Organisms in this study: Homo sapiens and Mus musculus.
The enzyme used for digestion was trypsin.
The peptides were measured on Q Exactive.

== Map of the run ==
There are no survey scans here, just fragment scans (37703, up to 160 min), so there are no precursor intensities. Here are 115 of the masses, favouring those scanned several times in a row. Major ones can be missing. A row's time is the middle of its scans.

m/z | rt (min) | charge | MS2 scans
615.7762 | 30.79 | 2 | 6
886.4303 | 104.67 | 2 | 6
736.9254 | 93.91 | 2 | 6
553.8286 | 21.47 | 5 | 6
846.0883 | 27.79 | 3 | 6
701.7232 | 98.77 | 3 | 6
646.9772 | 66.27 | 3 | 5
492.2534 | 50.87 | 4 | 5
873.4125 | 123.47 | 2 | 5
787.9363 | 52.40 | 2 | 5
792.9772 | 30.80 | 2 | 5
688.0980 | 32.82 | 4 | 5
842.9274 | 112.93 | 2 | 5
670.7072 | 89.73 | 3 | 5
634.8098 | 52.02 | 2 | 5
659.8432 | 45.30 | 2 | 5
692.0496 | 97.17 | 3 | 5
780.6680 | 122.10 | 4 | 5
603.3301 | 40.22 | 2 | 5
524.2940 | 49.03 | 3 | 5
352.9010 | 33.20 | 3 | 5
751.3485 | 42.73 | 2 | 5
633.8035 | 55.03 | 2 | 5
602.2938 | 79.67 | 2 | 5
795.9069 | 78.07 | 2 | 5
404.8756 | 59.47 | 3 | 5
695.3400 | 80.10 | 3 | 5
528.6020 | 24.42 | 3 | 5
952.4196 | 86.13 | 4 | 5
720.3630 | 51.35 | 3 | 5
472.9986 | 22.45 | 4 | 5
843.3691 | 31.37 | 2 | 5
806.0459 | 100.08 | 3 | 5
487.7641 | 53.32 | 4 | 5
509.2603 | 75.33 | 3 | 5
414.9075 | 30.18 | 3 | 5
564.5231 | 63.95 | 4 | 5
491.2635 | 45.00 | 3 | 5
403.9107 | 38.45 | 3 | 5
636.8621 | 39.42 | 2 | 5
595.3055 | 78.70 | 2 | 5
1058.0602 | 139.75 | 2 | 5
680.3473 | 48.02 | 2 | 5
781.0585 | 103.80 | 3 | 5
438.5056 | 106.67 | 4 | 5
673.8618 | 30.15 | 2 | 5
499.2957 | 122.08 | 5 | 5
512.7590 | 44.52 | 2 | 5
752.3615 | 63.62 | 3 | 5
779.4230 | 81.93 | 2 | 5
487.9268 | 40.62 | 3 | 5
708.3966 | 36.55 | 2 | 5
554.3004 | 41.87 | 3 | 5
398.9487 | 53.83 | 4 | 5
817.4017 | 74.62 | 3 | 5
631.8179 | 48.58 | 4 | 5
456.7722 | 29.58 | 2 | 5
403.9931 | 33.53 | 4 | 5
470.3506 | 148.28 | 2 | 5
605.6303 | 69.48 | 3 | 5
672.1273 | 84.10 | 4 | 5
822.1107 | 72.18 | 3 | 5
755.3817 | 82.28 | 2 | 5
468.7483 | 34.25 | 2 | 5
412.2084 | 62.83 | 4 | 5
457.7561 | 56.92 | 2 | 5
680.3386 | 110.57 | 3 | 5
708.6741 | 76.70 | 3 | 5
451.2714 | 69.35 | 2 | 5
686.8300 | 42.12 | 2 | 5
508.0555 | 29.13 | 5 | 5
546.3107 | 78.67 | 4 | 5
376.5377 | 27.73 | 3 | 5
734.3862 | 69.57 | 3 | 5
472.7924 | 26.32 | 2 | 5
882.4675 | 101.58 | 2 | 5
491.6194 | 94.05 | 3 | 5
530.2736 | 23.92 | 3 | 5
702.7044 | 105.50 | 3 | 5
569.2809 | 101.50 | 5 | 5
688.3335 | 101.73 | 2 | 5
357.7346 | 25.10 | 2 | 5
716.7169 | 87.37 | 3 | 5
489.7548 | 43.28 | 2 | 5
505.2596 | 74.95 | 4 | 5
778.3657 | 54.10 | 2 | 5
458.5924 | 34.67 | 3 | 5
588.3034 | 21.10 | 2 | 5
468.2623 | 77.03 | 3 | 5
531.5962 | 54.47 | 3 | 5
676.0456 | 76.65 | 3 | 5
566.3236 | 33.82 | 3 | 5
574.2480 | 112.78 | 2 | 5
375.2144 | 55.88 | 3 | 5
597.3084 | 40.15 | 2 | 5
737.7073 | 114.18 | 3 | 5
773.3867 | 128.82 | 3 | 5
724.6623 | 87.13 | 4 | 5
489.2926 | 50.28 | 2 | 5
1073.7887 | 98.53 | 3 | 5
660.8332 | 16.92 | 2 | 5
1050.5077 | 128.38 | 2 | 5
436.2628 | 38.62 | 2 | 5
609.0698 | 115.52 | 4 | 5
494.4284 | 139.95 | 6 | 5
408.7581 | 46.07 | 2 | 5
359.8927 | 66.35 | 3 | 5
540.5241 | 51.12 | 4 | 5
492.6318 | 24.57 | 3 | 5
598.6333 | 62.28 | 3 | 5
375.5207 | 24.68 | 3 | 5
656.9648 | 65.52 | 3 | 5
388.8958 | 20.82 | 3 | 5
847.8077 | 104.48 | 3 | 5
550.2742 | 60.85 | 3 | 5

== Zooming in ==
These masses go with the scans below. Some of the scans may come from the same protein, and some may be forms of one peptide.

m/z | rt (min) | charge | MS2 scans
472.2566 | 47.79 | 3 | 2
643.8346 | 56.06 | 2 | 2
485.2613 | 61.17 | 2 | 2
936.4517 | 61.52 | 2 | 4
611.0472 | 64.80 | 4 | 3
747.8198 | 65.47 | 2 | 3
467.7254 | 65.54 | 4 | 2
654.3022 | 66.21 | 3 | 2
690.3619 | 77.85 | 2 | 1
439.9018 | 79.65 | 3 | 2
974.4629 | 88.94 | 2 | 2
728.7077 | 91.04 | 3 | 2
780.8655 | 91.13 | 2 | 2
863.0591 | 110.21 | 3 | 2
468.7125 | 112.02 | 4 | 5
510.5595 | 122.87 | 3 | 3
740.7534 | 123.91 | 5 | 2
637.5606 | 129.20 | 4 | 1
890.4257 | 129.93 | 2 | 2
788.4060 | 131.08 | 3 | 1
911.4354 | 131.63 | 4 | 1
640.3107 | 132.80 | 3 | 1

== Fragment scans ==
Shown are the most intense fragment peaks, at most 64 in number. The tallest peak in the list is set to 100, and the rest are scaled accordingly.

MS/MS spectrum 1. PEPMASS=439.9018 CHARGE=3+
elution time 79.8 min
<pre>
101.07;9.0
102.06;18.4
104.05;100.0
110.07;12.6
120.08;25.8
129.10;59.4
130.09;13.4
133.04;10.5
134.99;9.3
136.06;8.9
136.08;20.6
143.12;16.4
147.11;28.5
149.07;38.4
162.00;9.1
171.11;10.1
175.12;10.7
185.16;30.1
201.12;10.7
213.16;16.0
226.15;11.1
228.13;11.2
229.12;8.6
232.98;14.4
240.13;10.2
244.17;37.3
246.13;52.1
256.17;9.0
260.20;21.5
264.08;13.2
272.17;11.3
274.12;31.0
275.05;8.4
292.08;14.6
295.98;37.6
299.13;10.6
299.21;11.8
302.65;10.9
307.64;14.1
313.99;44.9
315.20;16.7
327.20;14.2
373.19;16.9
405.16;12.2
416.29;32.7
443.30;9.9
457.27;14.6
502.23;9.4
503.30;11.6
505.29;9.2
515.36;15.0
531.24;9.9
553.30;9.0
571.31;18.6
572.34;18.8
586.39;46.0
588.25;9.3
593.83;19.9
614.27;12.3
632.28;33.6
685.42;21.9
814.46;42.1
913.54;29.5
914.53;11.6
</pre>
Top candidate: MC[Carbamidomethyl]LVEIEKAPK - firm, 99%
Peak identities: 102.06 = immonium E, 104.05 = immonium M, 129.10 = y1-H2O, 130.09 = y1-NH3, 133.04 = immonium C(cam), 147.11 = y1, 226.15 = y2-H2O, 244.17 = y2, 264.08 = a2, 292.08 = b2, 315.20 = y3, 373.19 = internal-C[Carbamidomethyl]LV, 405.16 = b3, 443.30 = y4, 457.27 = y8++, 502.23 = internal-C[Carbamidomethyl]LVE, 572.34 = y5, 593.83 = y10++, 685.42 = y6, 814.46 = y7, 913.54 = y8
Another precursor seems to contribute: DMRQTVAVGVIK (3+, m/z 439.58): 260.20 = y2, 416.29 = y4, 515.36 = y5, 531.24 = b4, 586.39 = y6, 632.28 = b5

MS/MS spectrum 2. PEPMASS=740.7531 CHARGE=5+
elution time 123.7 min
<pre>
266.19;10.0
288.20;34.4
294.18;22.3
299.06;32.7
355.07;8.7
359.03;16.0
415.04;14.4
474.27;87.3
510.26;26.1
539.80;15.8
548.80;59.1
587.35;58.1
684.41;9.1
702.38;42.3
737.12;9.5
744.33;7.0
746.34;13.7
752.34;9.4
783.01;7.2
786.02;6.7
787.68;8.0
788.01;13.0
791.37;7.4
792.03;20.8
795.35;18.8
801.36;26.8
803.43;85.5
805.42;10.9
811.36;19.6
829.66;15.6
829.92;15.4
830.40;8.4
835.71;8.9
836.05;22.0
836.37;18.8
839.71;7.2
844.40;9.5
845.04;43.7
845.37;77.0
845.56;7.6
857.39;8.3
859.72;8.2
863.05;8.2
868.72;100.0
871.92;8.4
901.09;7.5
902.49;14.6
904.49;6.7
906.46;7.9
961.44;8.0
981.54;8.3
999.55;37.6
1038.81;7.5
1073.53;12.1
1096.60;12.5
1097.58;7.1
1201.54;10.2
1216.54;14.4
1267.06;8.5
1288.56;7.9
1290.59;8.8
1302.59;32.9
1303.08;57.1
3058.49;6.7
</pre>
Top candidate: ATSLGRPEEEEDELAHRC[Carbamidomethyl]SSFMAPPVTDLGELR - good, 90%
Peak identities: 288.20 = y2, 294.18 = y5++, 474.27 = y4, 510.26 = internal-PPVTD, 539.80 = y10-H2O++, 548.80 = y10++, 587.35 = y5, 702.38 = y6, 752.34 = b20+++, 801.36 = b21+++, 803.43 = y7, 845.04 = b22+++, 845.37 = b22+++ 13C, 868.72 = b23+++, 902.49 = y8, 981.54 = y9-H2O, 999.55 = y9, 1038.81 = y27+++, 1096.60 = y10, 1201.54 = b21++, 1267.06 = b22++, 1302.59 = b23++

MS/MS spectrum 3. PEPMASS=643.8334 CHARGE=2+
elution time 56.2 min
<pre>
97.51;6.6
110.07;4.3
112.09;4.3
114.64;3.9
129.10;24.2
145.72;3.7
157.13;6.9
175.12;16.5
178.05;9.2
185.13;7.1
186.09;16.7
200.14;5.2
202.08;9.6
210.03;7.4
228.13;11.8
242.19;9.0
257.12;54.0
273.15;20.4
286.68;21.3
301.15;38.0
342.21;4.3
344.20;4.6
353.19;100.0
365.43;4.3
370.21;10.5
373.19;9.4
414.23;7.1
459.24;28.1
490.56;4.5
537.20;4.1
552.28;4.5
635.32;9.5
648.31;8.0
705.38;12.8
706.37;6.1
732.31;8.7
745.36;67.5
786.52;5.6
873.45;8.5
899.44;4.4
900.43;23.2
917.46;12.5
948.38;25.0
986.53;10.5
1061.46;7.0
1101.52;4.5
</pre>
Top candidate: ANAIPDGPRGYR - good, 90%
Peak identities: 112.09 = immonium R-NH3, 157.13 = internal-AI-CO, 175.12 = y1, 185.13 = internal-AI, 186.09 = b2, 257.12 = b3, 342.21 = a4, 353.19 = y6++, 370.21 = b4, 459.24 = y8++, 635.32 = parent-NH3++, 705.38 = y6, 899.44 = y8-H2O, 900.43 = y8-NH3, 917.46 = y8
Another precursor seems to contribute: SGGVIKPPAMSSR (2+, m/z 643.85): 202.08 = b3, 301.15 = b4, 414.23 = b5, 745.36 = y7, 873.45 = y8

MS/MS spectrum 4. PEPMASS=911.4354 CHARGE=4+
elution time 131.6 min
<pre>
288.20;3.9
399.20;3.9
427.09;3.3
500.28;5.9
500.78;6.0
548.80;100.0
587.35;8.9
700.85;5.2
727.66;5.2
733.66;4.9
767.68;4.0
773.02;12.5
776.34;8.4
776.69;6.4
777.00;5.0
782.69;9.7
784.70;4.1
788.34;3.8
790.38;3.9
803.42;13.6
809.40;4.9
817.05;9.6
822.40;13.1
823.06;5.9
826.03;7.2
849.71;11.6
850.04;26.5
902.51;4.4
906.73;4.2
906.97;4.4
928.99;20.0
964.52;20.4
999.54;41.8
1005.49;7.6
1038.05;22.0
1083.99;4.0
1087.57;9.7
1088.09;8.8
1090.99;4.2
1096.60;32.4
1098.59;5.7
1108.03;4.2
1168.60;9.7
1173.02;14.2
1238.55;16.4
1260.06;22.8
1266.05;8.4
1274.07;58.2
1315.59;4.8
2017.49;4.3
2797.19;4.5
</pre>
Against scan 2, this peptide measures about 57.02 Da lighter. Recurring here: that scan's y2, y5, y7, y9, y10 and y10++. Shifted by that mass, divided by the ion's charge: that scan's b21++ to 1173.02, b22++ to 1238.55, b22+++ to 826.03, b23++ to 1274.07, b23+++ to 849.71.
Top candidate: ATSLGRPEEEEDELAHRCSSFMAPPVTDLGELR - good, 90%
Peak identities: 288.20 = y2, 500.28 = y9++, 500.78 = y9++ 13C, 548.80 = y10++, 587.35 = y5, 803.42 = y7, 826.03 = b22+++, 849.71 = b23+++, 850.04 = b23+++ 13C, 999.54 = y9, 1090.99 = b20-NH3++, 1096.60 = y10, 1173.02 = b21++, 1238.55 = b22++, 1274.07 = b23++

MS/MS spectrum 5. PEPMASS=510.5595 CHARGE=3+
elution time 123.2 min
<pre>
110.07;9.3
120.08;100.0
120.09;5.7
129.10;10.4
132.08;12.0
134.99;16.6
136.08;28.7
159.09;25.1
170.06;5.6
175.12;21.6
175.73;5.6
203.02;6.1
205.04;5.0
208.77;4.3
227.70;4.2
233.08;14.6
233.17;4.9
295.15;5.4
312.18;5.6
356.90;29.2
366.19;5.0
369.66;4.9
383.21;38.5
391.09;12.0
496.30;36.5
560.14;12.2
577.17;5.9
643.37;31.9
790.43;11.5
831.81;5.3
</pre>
Top candidate: WC[Carbamidomethyl]DDYFFIAHR - firm, 99%
Peak identities: 110.07 = immonium H, 120.08 = immonium F, 136.08 = immonium Y, 159.09 = immonium W, 175.12 = y1, 295.15 = y2-NH3, 312.18 = y2, 366.19 = y3-NH3, 383.21 = y3, 391.09 = internal-C[Carbamidomethyl]DD, 496.30 = y4, 577.17 = b4, 643.37 = y5, 790.43 = y6

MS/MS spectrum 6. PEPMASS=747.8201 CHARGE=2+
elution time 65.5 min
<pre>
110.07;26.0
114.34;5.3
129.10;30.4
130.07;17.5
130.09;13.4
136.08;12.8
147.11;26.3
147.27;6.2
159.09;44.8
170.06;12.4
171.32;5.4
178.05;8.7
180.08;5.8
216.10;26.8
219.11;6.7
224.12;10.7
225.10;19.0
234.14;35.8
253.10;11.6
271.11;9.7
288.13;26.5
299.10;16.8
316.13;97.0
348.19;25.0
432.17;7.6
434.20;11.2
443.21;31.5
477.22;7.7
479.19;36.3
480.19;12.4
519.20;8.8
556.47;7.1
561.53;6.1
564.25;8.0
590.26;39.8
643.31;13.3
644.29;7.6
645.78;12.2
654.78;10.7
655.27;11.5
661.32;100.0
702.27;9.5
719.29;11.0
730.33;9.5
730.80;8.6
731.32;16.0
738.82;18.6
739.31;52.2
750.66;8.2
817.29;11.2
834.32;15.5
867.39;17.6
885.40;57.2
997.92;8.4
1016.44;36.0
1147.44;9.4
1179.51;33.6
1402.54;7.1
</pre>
Top candidate: WEYMHSPSENSK - firm, 99%
Peak identities: 110.07 = immonium H, 129.10 = y1-H2O, 130.09 = y1-NH3, 136.08 = immonium Y, 147.11 = y1, 159.09 = immonium W, 225.10 = internal-HS, 234.14 = y2, 288.13 = a2, 316.13 = b2, 348.19 = y3, 432.17 = internal-YMH, 434.20 = y8-H2O++, 443.21 = y8++, 477.22 = y4, 479.19 = b3, 519.20 = internal-YMHS, 564.25 = y5, 590.26 = y10++, 643.31 = y6-H2O, 644.29 = y6-NH3, 645.78 = y11-H2O++, 654.78 = y11++, 661.32 = y6, 730.33 = y7-H2O, 731.32 = y7-NH3, 738.82 = parent-H2O++, 739.31 = parent-NH3++, 834.32 = b6, 867.39 = y8-H2O, 885.40 = y8, 1016.44 = y9, 1147.44 = b9, 1179.51 = y10

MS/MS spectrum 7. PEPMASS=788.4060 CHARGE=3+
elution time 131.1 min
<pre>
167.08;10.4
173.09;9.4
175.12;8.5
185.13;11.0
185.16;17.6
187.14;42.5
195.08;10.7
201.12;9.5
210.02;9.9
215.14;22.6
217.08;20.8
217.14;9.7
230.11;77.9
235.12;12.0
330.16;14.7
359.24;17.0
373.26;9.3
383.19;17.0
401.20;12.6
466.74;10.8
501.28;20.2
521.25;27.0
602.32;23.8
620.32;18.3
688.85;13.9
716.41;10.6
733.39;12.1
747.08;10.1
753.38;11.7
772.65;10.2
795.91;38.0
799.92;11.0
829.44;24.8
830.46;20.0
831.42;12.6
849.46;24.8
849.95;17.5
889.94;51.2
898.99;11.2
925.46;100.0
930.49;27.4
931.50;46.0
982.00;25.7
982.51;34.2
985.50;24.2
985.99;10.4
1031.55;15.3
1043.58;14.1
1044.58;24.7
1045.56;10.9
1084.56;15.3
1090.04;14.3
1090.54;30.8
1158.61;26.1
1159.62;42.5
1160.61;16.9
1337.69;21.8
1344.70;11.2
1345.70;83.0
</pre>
Top candidate: ALSEIAGMTLPYDTLDQVRNR - good, 90%
Peak identities: 175.12 = y1, 185.13 = b2, 330.16 = internal-LSE, 383.19 = b4-H2O, 401.20 = b4, 501.28 = y8++, 688.85 = y11++, 795.91 = y13++, 889.94 = y15++, 925.46 = y16++, 982.00 = y17++, 982.51 = y17++ 13C, 1084.56 = b11, 1090.04 = y19++, 1090.54 = y19++ 13C

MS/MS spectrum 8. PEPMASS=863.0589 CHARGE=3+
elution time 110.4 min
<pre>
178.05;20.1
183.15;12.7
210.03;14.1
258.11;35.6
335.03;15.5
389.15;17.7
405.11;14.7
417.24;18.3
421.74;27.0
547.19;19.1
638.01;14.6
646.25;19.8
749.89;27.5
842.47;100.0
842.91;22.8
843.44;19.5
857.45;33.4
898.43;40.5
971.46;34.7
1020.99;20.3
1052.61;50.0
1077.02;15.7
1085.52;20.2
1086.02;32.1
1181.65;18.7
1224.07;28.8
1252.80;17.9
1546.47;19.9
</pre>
Top candidate: AADC[Carbamidomethyl]EVEQWDSDEPIPAKELER - good, 90%
Peak identities: 258.11 = b3, 389.15 = internal-C[Carbamidomethyl]EV, 405.11 = internal-DC[Carbamidomethyl]E, 417.24 = y3, 421.74 = y7++, 547.19 = b5, 646.25 = b6, 842.47 = y7, 842.91 = y14++, 898.43 = y15-NH3++, 971.46 = y16++, 1020.99 = y17++, 1052.61 = y9, 1077.02 = y18-NH3++, 1085.52 = y18++, 1086.02 = y18++ 13C, 1181.65 = y10

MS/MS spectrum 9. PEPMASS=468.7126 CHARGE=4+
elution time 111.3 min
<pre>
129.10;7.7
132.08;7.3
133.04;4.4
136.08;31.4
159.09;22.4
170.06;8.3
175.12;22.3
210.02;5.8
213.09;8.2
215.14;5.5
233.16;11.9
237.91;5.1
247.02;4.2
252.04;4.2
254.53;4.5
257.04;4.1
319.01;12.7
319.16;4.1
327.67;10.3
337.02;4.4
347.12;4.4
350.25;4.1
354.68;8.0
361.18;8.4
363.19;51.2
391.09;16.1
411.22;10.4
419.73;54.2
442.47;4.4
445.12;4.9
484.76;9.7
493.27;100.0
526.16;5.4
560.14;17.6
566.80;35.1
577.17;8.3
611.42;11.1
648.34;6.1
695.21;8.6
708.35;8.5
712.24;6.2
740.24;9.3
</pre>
Top candidate: WC[Carbamidomethyl]DDYFFIAHRGER - firm, 99%
Peak identities: 133.04 = immonium C(cam), 136.08 = immonium Y, 159.09 = immonium W, 175.12 = y1, 319.16 = y5-NH3++, 327.67 = y5++, 347.12 = b2, 354.68 = y6-NH3++, 361.18 = y3, 363.19 = y6++, 391.09 = internal-C[Carbamidomethyl]DD, 411.22 = y7-NH3++, 419.73 = y7++, 484.76 = y8-NH3++, 493.27 = y8++, 566.80 = y9++, 577.17 = b4, 648.34 = y10++, 708.35 = y6-NH3, 712.24 = a5, 740.24 = b5

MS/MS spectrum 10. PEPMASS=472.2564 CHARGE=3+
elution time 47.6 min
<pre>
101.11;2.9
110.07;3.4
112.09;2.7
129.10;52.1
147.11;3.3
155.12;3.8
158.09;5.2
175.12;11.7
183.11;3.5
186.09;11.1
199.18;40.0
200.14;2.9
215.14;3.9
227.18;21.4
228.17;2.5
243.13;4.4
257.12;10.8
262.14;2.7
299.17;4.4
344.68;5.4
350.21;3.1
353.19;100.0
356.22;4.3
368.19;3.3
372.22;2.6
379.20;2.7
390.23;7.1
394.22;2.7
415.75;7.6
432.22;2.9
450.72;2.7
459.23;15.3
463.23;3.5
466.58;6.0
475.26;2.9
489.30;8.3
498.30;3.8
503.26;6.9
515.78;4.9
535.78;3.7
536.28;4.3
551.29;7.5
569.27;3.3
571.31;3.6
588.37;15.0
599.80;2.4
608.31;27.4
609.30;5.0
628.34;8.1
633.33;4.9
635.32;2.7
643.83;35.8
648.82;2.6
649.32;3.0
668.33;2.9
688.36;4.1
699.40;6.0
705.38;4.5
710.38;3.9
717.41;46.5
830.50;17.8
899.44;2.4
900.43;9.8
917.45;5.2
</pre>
Relative to scan 3, this peptide measures about 128.10 Da heavier. Recurring here: that scan's y1, y6, y6++, y8 and y8++. Moved by the same mass: that scan's b4 to 498.30 (b5 here).
Top candidate: KANAIPDGPRGYR - firm, 99%
Peak identities: 101.11 = a1, 112.09 = immonium R-NH3, 158.09 = y1-NH3, 175.12 = y1, 183.11 = b2-NH3, 186.09 = internal-AN, 200.14 = b2, 257.12 = internal-ANA, 299.17 = internal-NAI, 344.68 = y6-NH3++, 353.19 = y6++, 368.19 = b4-NH3, 450.72 = y8-NH3++, 459.23 = y8++, 466.58 = parent-NH3+++, 498.30 = b5, 515.78 = y9++, 599.80 = y11-NH3++, 608.31 = y11++, 635.32 = y12-NH3++, 643.83 = y12++, 705.38 = y6, 710.38 = b7, 900.43 = y8-NH3, 917.45 = y8
Another precursor seems to contribute: ILEVVKDK (2+, m/z 472.29): 147.11 = y1, 227.18 = b2, 262.14 = y2, 356.22 = b3, 390.23 = y3, 489.30 = y4, 588.37 = y5, 717.41 = y6, 830.50 = y7

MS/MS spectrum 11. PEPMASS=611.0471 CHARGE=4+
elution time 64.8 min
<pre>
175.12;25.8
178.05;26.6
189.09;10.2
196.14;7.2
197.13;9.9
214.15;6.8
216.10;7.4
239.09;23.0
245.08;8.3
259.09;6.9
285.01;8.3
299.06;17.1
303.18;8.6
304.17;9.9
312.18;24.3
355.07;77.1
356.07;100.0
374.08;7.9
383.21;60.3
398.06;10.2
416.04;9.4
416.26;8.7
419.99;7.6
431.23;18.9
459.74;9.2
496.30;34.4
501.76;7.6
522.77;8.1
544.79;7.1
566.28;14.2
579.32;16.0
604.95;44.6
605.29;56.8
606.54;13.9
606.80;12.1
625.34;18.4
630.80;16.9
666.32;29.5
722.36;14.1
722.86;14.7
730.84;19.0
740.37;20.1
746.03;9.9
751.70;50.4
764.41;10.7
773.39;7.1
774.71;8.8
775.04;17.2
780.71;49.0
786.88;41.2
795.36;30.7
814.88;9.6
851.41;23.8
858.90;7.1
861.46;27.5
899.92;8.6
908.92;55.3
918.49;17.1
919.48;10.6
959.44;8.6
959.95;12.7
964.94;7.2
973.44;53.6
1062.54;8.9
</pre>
Top candidate: TSGTRATSLGRPEEEEDELAHR - firm, 99%
Peak identities: 175.12 = y1, 189.09 = b2, 245.08 = internal-ED, 259.09 = internal-EE, 304.17 = y5-H2O++, 312.18 = y2, 383.21 = y3, 496.30 = y4, 544.79 = b11++, 606.54 = parent-H2O++++, 606.80 = parent-H2O++++ 13C, 625.34 = y5, 722.36 = b14++, 722.86 = b14++ 13C, 740.37 = y6, 751.70 = y20+++, 780.71 = y21+++, 786.88 = b15++, 851.41 = b16++, 899.92 = b17-H2O++, 908.92 = b17++, 973.44 = b18++

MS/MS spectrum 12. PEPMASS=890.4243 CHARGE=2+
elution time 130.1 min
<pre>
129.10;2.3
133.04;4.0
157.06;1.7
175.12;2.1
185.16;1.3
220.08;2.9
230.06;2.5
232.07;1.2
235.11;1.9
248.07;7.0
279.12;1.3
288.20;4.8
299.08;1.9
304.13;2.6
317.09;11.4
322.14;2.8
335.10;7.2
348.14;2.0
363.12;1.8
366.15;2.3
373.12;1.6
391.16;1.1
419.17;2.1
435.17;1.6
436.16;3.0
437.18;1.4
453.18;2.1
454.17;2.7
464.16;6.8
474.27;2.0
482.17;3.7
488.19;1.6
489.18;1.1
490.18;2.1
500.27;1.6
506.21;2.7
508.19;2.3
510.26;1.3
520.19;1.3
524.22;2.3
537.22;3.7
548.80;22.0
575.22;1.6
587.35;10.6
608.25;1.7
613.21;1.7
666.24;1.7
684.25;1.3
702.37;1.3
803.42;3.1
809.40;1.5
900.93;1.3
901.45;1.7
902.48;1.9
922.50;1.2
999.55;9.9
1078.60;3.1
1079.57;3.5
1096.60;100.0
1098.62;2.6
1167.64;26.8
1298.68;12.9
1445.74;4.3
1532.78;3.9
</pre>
Against scan 4, this peptide measures about 1862.88 Da lighter. Recurring here: scan 4's y2, y5, y7, y9, y9++, y10 and y10++.
Top candidate: C[Carbamidomethyl]SSFMAPPVTDLGELR - firm, 99%
Peak identities: 133.04 = a1, 175.12 = y1, 220.08 = a2, 230.06 = b2-H2O, 235.11 = internal-SF, 248.07 = b2, 279.12 = internal-FM, 288.20 = y2, 304.13 = internal-SSF-H2O, 317.09 = b3-H2O, 322.14 = internal-SSF, 335.10 = b3, 348.14 = internal-SFM-H2O, 366.15 = internal-SFM, 453.18 = internal-SSFM, 454.17 = a4, 464.16 = b4-H2O, 474.27 = y4, 482.17 = b4, 500.27 = y9++, 510.26 = internal-PPVTD, 548.80 = y10++, 587.35 = y5, 613.21 = b5, 666.24 = b6-H2O, 684.25 = b6, 702.37 = y6, 803.42 = y7, 999.55 = y9, 1078.60 = y10-H2O, 1079.57 = y10-NH3, 1096.60 = y10, 1167.64 = y11, 1298.68 = y12, 1445.74 = y13, 1532.78 = y14

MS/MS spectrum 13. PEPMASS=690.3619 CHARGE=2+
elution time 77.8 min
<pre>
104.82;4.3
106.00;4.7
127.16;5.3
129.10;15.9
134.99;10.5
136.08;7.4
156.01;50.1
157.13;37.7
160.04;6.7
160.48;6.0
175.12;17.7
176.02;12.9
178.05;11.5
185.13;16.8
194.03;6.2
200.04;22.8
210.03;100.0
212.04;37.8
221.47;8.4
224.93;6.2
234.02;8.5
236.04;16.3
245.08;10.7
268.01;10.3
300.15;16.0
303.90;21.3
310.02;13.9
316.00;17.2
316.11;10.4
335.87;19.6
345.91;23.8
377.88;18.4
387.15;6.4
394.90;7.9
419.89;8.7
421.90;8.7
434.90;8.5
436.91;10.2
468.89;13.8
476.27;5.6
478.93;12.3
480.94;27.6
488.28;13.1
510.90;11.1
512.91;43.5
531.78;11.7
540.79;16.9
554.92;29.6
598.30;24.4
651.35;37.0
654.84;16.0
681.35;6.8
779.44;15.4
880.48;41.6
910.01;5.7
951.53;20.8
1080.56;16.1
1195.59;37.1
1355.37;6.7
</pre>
Top candidate: ALDEATKYALER - firm, 99%
Peak identities: 136.08 = immonium Y, 157.13 = a2, 175.12 = y1, 185.13 = b2, 300.15 = b3, 316.11 = internal-DEA, 476.27 = y8++, 488.28 = y4, 531.78 = y9-H2O++, 540.79 = y9++, 598.30 = y10++, 651.35 = y5, 654.84 = y11++, 681.35 = parent-H2O++, 779.44 = y6, 880.48 = y7, 951.53 = y8, 1080.56 = y9, 1195.59 = y10

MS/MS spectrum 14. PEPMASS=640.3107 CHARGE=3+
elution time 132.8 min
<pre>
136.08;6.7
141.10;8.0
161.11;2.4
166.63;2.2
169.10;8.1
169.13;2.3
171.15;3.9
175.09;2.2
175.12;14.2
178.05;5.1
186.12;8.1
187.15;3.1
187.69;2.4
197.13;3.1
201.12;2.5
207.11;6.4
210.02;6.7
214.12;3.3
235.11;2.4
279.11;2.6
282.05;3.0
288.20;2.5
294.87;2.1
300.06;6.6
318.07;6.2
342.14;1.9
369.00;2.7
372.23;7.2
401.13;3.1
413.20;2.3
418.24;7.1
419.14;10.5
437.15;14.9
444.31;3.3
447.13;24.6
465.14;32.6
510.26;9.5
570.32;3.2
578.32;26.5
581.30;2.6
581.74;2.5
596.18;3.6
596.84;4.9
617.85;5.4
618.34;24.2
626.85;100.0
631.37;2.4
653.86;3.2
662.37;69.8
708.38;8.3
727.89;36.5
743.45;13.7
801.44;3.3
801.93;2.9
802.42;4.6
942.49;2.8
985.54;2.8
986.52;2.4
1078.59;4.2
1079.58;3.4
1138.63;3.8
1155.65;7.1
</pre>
Top candidate: C[Pyro-carbamidomethyl]SSFMAPPVTDLGELRR - fair, 70%
Peak identities: 141.10 = internal-AP-CO, 169.10 = internal-AP, 169.13 = internal-PV-CO, 175.12 = y1, 197.13 = internal-PV, 201.12 = internal-VT, 207.11 = internal-SF-CO, 235.11 = internal-SF, 279.11 = internal-FM, 300.06 = b3-H2O, 318.07 = b3, 372.23 = y6++, 413.20 = internal-PVTD, 437.15 = a4, 444.31 = y3, 447.13 = b4-H2O, 465.14 = b4, 510.26 = internal-PPVTD, 578.32 = y10++, 596.18 = b5, 617.85 = y11-H2O++, 618.34 = y11-NH3++, 626.85 = y11++, 653.86 = y12-NH3++, 662.37 = y12++, 727.89 = y13++, 743.45 = y6, 942.49 = y8-NH3, 1155.65 = y10

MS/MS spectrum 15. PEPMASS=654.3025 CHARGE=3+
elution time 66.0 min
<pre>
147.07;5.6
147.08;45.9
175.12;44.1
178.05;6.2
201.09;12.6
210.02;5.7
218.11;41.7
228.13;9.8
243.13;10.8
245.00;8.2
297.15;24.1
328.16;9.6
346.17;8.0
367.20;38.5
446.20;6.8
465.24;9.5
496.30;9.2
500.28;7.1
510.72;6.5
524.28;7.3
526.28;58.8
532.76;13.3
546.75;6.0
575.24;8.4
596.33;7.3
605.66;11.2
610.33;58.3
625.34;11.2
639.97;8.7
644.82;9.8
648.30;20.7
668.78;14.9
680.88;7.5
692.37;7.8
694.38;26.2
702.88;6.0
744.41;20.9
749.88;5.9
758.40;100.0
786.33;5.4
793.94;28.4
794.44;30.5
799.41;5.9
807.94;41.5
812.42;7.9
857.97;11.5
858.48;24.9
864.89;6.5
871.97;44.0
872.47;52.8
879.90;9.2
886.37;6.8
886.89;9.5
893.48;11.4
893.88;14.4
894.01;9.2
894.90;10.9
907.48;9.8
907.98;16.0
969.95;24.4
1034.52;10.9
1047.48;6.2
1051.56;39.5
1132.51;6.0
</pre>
Top candidate: ATSLGRPEEEEDELAHR, carrying a sodium ion in place of a proton (+21.982 Da) at an undetermined site - tentative, 40%
Peak identities: 175.12 = y1, 446.20 = y7++, 496.30 = y4, 510.72 = y8++, 575.24 = y9++, 625.34 = y5, 648.30 = parent-H2O+++, 668.78 = b12++, 786.33 = y13-NH3++, 812.42 = b8, 893.88 = b16++, 894.90 = y15++

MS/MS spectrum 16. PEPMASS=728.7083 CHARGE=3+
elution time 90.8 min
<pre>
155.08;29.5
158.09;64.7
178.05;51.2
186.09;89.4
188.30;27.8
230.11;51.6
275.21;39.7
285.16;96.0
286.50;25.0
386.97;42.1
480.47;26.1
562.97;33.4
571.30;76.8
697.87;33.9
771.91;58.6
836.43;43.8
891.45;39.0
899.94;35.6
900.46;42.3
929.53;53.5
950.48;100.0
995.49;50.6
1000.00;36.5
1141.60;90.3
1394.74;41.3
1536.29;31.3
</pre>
Top candidate: NAVTQEFGPVPDTARYYKK - good, 90%
Peak identities: 155.08 = internal-GP, 158.09 = a2, 186.09 = b2, 230.11 = internal-TQ, 275.21 = y2, 285.16 = b3, 571.30 = y9++, 697.87 = y12++, 891.45 = y15-NH3++, 899.94 = y15++, 929.53 = y7, 950.48 = y16++, 1141.60 = y9, 1394.74 = y12

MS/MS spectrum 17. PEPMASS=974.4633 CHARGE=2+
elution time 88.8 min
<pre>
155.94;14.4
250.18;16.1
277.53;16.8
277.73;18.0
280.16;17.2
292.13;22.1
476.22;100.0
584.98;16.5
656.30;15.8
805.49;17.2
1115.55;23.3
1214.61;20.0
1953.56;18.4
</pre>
Top candidate: C[Carbamidomethyl]VKAVTEGAQAVEEPSIC[Carbamidomethyl] - tentative, 60%
Peak identities: 292.13 = y2, 476.22 = y4, 1115.55 = b11, 1214.61 = b12

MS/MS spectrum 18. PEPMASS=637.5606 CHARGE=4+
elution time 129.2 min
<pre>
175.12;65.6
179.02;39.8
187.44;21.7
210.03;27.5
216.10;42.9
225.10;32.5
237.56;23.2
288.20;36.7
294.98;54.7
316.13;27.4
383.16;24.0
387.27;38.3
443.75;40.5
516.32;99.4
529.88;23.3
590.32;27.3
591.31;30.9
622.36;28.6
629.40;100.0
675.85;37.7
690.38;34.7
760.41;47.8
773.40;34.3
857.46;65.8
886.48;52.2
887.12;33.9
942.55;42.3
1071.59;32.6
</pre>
Top candidate: WEYMHSPSENSKEAEILEVLR - good, 90%
Peak identities: 175.12 = y1, 225.10 = internal-HS, 288.20 = y2, 316.13 = b2, 387.27 = y3, 516.32 = y4, 629.40 = y5, 857.46 = y15++, 942.55 = y8, 1071.59 = y9

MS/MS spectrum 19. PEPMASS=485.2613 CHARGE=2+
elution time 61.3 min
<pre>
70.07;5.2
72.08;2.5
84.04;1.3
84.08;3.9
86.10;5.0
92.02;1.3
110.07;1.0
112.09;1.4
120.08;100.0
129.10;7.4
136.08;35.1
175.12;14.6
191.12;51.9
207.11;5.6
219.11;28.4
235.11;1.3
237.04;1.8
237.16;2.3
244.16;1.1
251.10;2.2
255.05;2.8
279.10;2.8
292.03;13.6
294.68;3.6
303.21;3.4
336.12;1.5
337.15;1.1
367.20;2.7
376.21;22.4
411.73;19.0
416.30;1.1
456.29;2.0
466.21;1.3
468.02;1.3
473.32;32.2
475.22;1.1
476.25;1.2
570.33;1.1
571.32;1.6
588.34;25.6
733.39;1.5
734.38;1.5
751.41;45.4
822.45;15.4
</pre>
Top candidate: FAYDGLKR - firm, 99%
Peak identities: 84.08 = immonium K-NH3, 86.10 = immonium L/I, 112.09 = immonium R-NH3, 120.08 = immonium F, 136.08 = immonium Y, 175.12 = y1, 191.12 = a2, 207.11 = internal-AY-CO, 219.11 = b2, 235.11 = internal-AY, 237.16 = y4++, 251.10 = internal-YD-CO, 279.10 = internal-YD, 294.68 = y5++, 303.21 = y2, 336.12 = internal-YDG, 367.20 = y6-H2O++, 376.21 = y6++, 411.73 = y7++, 416.30 = y3, 456.29 = y4-NH3, 473.32 = y4, 476.25 = parent-H2O++, 570.33 = y5-H2O, 571.32 = y5-NH3, 588.34 = y5, 734.38 = y6-NH3, 751.41 = y6, 822.45 = y7

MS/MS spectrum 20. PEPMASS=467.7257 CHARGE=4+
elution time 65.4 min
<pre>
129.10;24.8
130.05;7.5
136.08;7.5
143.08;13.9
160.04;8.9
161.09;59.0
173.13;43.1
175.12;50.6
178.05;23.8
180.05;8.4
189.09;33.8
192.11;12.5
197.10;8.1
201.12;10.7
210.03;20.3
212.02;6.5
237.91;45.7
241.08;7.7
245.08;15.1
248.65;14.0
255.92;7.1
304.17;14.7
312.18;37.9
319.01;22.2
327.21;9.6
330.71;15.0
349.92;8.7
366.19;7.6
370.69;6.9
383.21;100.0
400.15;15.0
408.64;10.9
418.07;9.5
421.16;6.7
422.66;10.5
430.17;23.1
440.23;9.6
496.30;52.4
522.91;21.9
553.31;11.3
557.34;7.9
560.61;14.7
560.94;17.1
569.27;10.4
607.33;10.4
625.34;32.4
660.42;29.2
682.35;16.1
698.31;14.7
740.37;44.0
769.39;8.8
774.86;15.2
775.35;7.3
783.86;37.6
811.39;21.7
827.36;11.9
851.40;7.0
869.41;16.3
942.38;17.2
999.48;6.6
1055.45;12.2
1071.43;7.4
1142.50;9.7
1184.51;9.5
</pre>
Relative to scan 11, this peptide measures about 573.29 Da lighter. Shared peaks include scan 11's b2, y1, y2, y3, y4, y5 and y6. Moved by the same mass, divided by the ion's charge: that scan's y20+++ to 560.61 (y14+++ here).
Top candidate: TSLGRPEEEEDELAHR - firm, 99%
Peak identities: 161.09 = a2, 173.13 = internal-SL-CO, 175.12 = y1, 189.09 = b2, 192.11 = y3++, 201.12 = internal-SL, 245.08 = internal-ED, 248.65 = y4++, 304.17 = y5-H2O++, 312.18 = y2, 327.21 = internal-LGR, 366.19 = y3-NH3, 370.69 = y6++, 383.21 = y3, 440.23 = internal-GRPE, 496.30 = y4, 522.91 = y13+++, 560.61 = y14+++, 560.94 = y14+++ 13C, 607.33 = y5-H2O, 625.34 = y5, 740.37 = y6, 774.86 = y13-H2O++, 775.35 = y13-NH3++, 783.86 = y13++, 851.40 = y7-H2O, 869.41 = y7, 999.48 = b9

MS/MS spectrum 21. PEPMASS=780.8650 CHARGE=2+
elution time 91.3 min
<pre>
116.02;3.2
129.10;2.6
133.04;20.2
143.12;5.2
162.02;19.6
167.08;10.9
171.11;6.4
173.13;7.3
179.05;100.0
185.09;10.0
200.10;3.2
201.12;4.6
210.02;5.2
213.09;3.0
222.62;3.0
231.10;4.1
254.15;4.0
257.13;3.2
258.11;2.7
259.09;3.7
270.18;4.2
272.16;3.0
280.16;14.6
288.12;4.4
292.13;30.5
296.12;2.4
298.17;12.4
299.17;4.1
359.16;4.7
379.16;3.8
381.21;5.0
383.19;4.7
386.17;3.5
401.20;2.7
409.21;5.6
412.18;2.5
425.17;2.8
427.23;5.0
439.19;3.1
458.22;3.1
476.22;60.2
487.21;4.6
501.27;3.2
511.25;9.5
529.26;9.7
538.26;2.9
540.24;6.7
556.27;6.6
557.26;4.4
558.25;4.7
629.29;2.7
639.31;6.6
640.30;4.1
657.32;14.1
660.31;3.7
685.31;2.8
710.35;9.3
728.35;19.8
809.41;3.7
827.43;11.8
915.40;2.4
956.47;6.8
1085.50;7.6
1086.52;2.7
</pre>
Top candidate: AVTEGAQAVEEPSIC[Carbamidomethyl] - firm, 99%
Peak identities: 133.04 = immonium C(cam), 143.12 = a2, 167.08 = internal-PS-H2O, 171.11 = b2, 173.13 = internal-VT-CO, 179.05 = y1, 185.09 = internal-PS, 200.10 = internal-AQ, 201.12 = internal-VT, 213.09 = internal-TE-H2O, 231.10 = internal-TE, 254.15 = b3-H2O, 257.13 = internal-GAQ, 258.11 = internal-EGA, 259.09 = internal-EE, 272.16 = b3, 280.16 = internal-PSI-H2O, 288.12 = internal-TEG, 292.13 = y2, 298.17 = internal-PSI, 359.16 = internal-TEGA, 379.16 = y3, 383.19 = b4-H2O, 386.17 = internal-EGAQ, 401.20 = b4, 458.22 = b5, 476.22 = y4, 501.27 = a6, 511.25 = b6-H2O, 529.26 = b6, 639.31 = b7-H2O, 640.30 = b7-NH3, 657.32 = b7, 710.35 = b8-H2O, 728.35 = b8, 809.41 = b9-H2O, 827.43 = b9, 956.47 = b10, 1085.50 = b11

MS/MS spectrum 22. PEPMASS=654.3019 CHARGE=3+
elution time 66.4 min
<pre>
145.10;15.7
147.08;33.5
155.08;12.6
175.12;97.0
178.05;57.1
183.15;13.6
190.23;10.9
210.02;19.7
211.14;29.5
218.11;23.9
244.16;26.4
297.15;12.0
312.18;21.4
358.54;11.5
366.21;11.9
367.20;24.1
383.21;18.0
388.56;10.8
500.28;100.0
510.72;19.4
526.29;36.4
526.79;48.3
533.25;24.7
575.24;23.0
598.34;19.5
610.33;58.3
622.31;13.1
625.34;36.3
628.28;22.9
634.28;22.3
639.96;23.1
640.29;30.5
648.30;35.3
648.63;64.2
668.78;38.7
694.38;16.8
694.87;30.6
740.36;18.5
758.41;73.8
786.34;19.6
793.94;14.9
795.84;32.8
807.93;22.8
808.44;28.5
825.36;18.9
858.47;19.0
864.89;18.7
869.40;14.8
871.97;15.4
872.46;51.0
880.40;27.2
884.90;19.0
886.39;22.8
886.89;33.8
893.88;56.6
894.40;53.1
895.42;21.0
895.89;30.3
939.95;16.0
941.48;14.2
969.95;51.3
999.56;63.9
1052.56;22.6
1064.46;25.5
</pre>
Compared with scan 20, this peptide measures about 93.01 Da heavier. Shared peaks include scan 20's y1, y2, y3, y5, y6 and y7.
Top candidate: ATSLGRPEEEEDELAHR + a sodium ion in place of a proton (+21.982 Da) (site open) - good, 90%
Peak identities: 145.10 = a2, 155.08 = b2-H2O, 175.12 = y1, 312.18 = y2, 383.21 = y3, 510.72 = y8++, 575.24 = y9++, 625.34 = y5, 648.30 = parent-H2O+++, 648.63 = parent-NH3+++, 668.78 = b12++, 740.36 = y6, 786.34 = y13-NH3++, 825.36 = b15++, 869.40 = y7, 884.90 = b16-H2O++, 886.39 = y15-NH3++, 886.89 = y15-NH3++ 13C, 893.88 = b16++, 941.48 = b9

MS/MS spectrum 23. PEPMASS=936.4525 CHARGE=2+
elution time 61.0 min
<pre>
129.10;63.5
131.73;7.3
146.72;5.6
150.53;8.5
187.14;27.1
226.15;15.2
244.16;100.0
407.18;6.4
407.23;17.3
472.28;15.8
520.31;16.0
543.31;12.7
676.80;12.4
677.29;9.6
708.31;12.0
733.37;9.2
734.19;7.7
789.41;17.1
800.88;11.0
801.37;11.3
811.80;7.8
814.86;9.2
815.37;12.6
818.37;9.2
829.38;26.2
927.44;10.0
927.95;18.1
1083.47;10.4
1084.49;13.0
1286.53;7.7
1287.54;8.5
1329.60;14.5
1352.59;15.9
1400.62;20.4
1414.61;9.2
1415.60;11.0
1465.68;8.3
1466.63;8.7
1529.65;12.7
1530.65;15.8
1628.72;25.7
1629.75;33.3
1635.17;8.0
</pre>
Top candidate: TLKEAC[Carbamidomethyl]DQHGPDLYPK - tentative, 50%; TLKEAC[Carbamidomethyl]DQHGPDIYPK - tentative, 50%
Peak identities for the leading candidate: 129.10 = y1-H2O, 187.14 = a2, 226.15 = y2-H2O, 244.16 = y2, 407.23 = y3, 472.28 = b4, 520.31 = y4, 543.31 = b5, 676.80 = b12++, 789.41 = y7, 814.86 = b14++, 815.37 = b14++ 13C, 818.37 = b7, 829.38 = y14++, 927.44 = parent-H2O++, 927.95 = parent-NH3++, 1083.47 = b9, 1329.60 = y11, 1352.59 = b12, 1400.62 = y12, 1465.68 = b13, 1529.65 = y13, 1530.65 = y13 13C, 1628.72 = b14

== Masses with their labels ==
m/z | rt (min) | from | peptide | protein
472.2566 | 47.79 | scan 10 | KANAIPDGPRGYR | YARS2
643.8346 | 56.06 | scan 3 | ANAIPDGPRGYR | YARS2
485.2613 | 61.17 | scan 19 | FAYDGLKR | NDUFS1
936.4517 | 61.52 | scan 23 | TLKEAC[Carbamidomethyl]DQHGPDLYPK (I or L uncertain) | CPOX
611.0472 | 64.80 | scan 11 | TSGTRATSLGRPEEEEDELAHR | CPOX
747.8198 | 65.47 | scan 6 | WEYMHSPSENSK | CPOX
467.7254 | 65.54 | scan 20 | TSLGRPEEEEDELAHR | CPOX
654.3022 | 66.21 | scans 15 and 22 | ATSLGRPEEEEDELAHR + a sodium ion in place of a proton (+21.982 Da) (site open) | CPOX
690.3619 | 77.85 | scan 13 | ALDEATKYALER | ACADM
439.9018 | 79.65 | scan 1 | MC[Carbamidomethyl]LVEIEKAPK | NDUFS1
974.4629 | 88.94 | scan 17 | C[Carbamidomethyl]VKAVTEGAQAVEEPSIC[Carbamidomethyl] (uncertain) | NDUFS1, if the peptide is right
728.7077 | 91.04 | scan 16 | NAVTQEFGPVPDTARYYKK | ACO2
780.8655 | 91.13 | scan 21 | AVTEGAQAVEEPSIC[Carbamidomethyl] | NDUFS1
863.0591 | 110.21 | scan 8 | AADC[Carbamidomethyl]EVEQWDSDEPIPAKELER | GRHPR
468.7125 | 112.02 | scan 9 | WC[Carbamidomethyl]DDYFFIAHRGER | CPOX
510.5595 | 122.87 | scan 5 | WC[Carbamidomethyl]DDYFFIAHR | CPOX
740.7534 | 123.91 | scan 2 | ATSLGRPEEEEDELAHRC[Carbamidomethyl]SSFMAPPVTDLGELR | CPOX
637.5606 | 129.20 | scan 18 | WEYMHSPSENSKEAEILEVLR | CPOX
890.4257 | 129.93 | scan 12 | C[Carbamidomethyl]SSFMAPPVTDLGELR | CPOX
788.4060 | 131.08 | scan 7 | ALSEIAGMTLPYDTLDQVRNR | NDUFS1
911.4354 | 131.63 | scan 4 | ATSLGRPEEEEDELAHRCSSFMAPPVTDLGELR | CPOX
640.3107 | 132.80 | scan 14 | C[Pyro-carbamidomethyl]SSFMAPPVTDLGELRR (uncertain) | CPOX, if the peptide is right

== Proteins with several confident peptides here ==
- Scans 1, 7, 19 and 21: 4 peptides of NADH-ubiquinone oxidoreductase 75 kDa subunit, mitochondrial (NDUFS1, P28331). These scans cover residues 77-87, 292-299, 625-645 and 713-727 of its 727 residues. Scan 17 may belong here too.
- Scans 2, 4, 5, 6, 9, 11, 12, 18, 20, 22 and 23: 10 peptides of Oxygen-dependent coproporphyrinogen-III oxidase, mitochondrial (CPOX, P36551). These scans cover residues 105-142, 299-314, 318-331 and 427-447 of its 454 residues. Scans 14 and 15 may belong here too.
- Scans 3 and 10: 2 peptides of Tyrosine--tRNA ligase, mitochondrial (YARS2, Q9Y2Z4). These scans cover residues 415-427 of its 477 residues.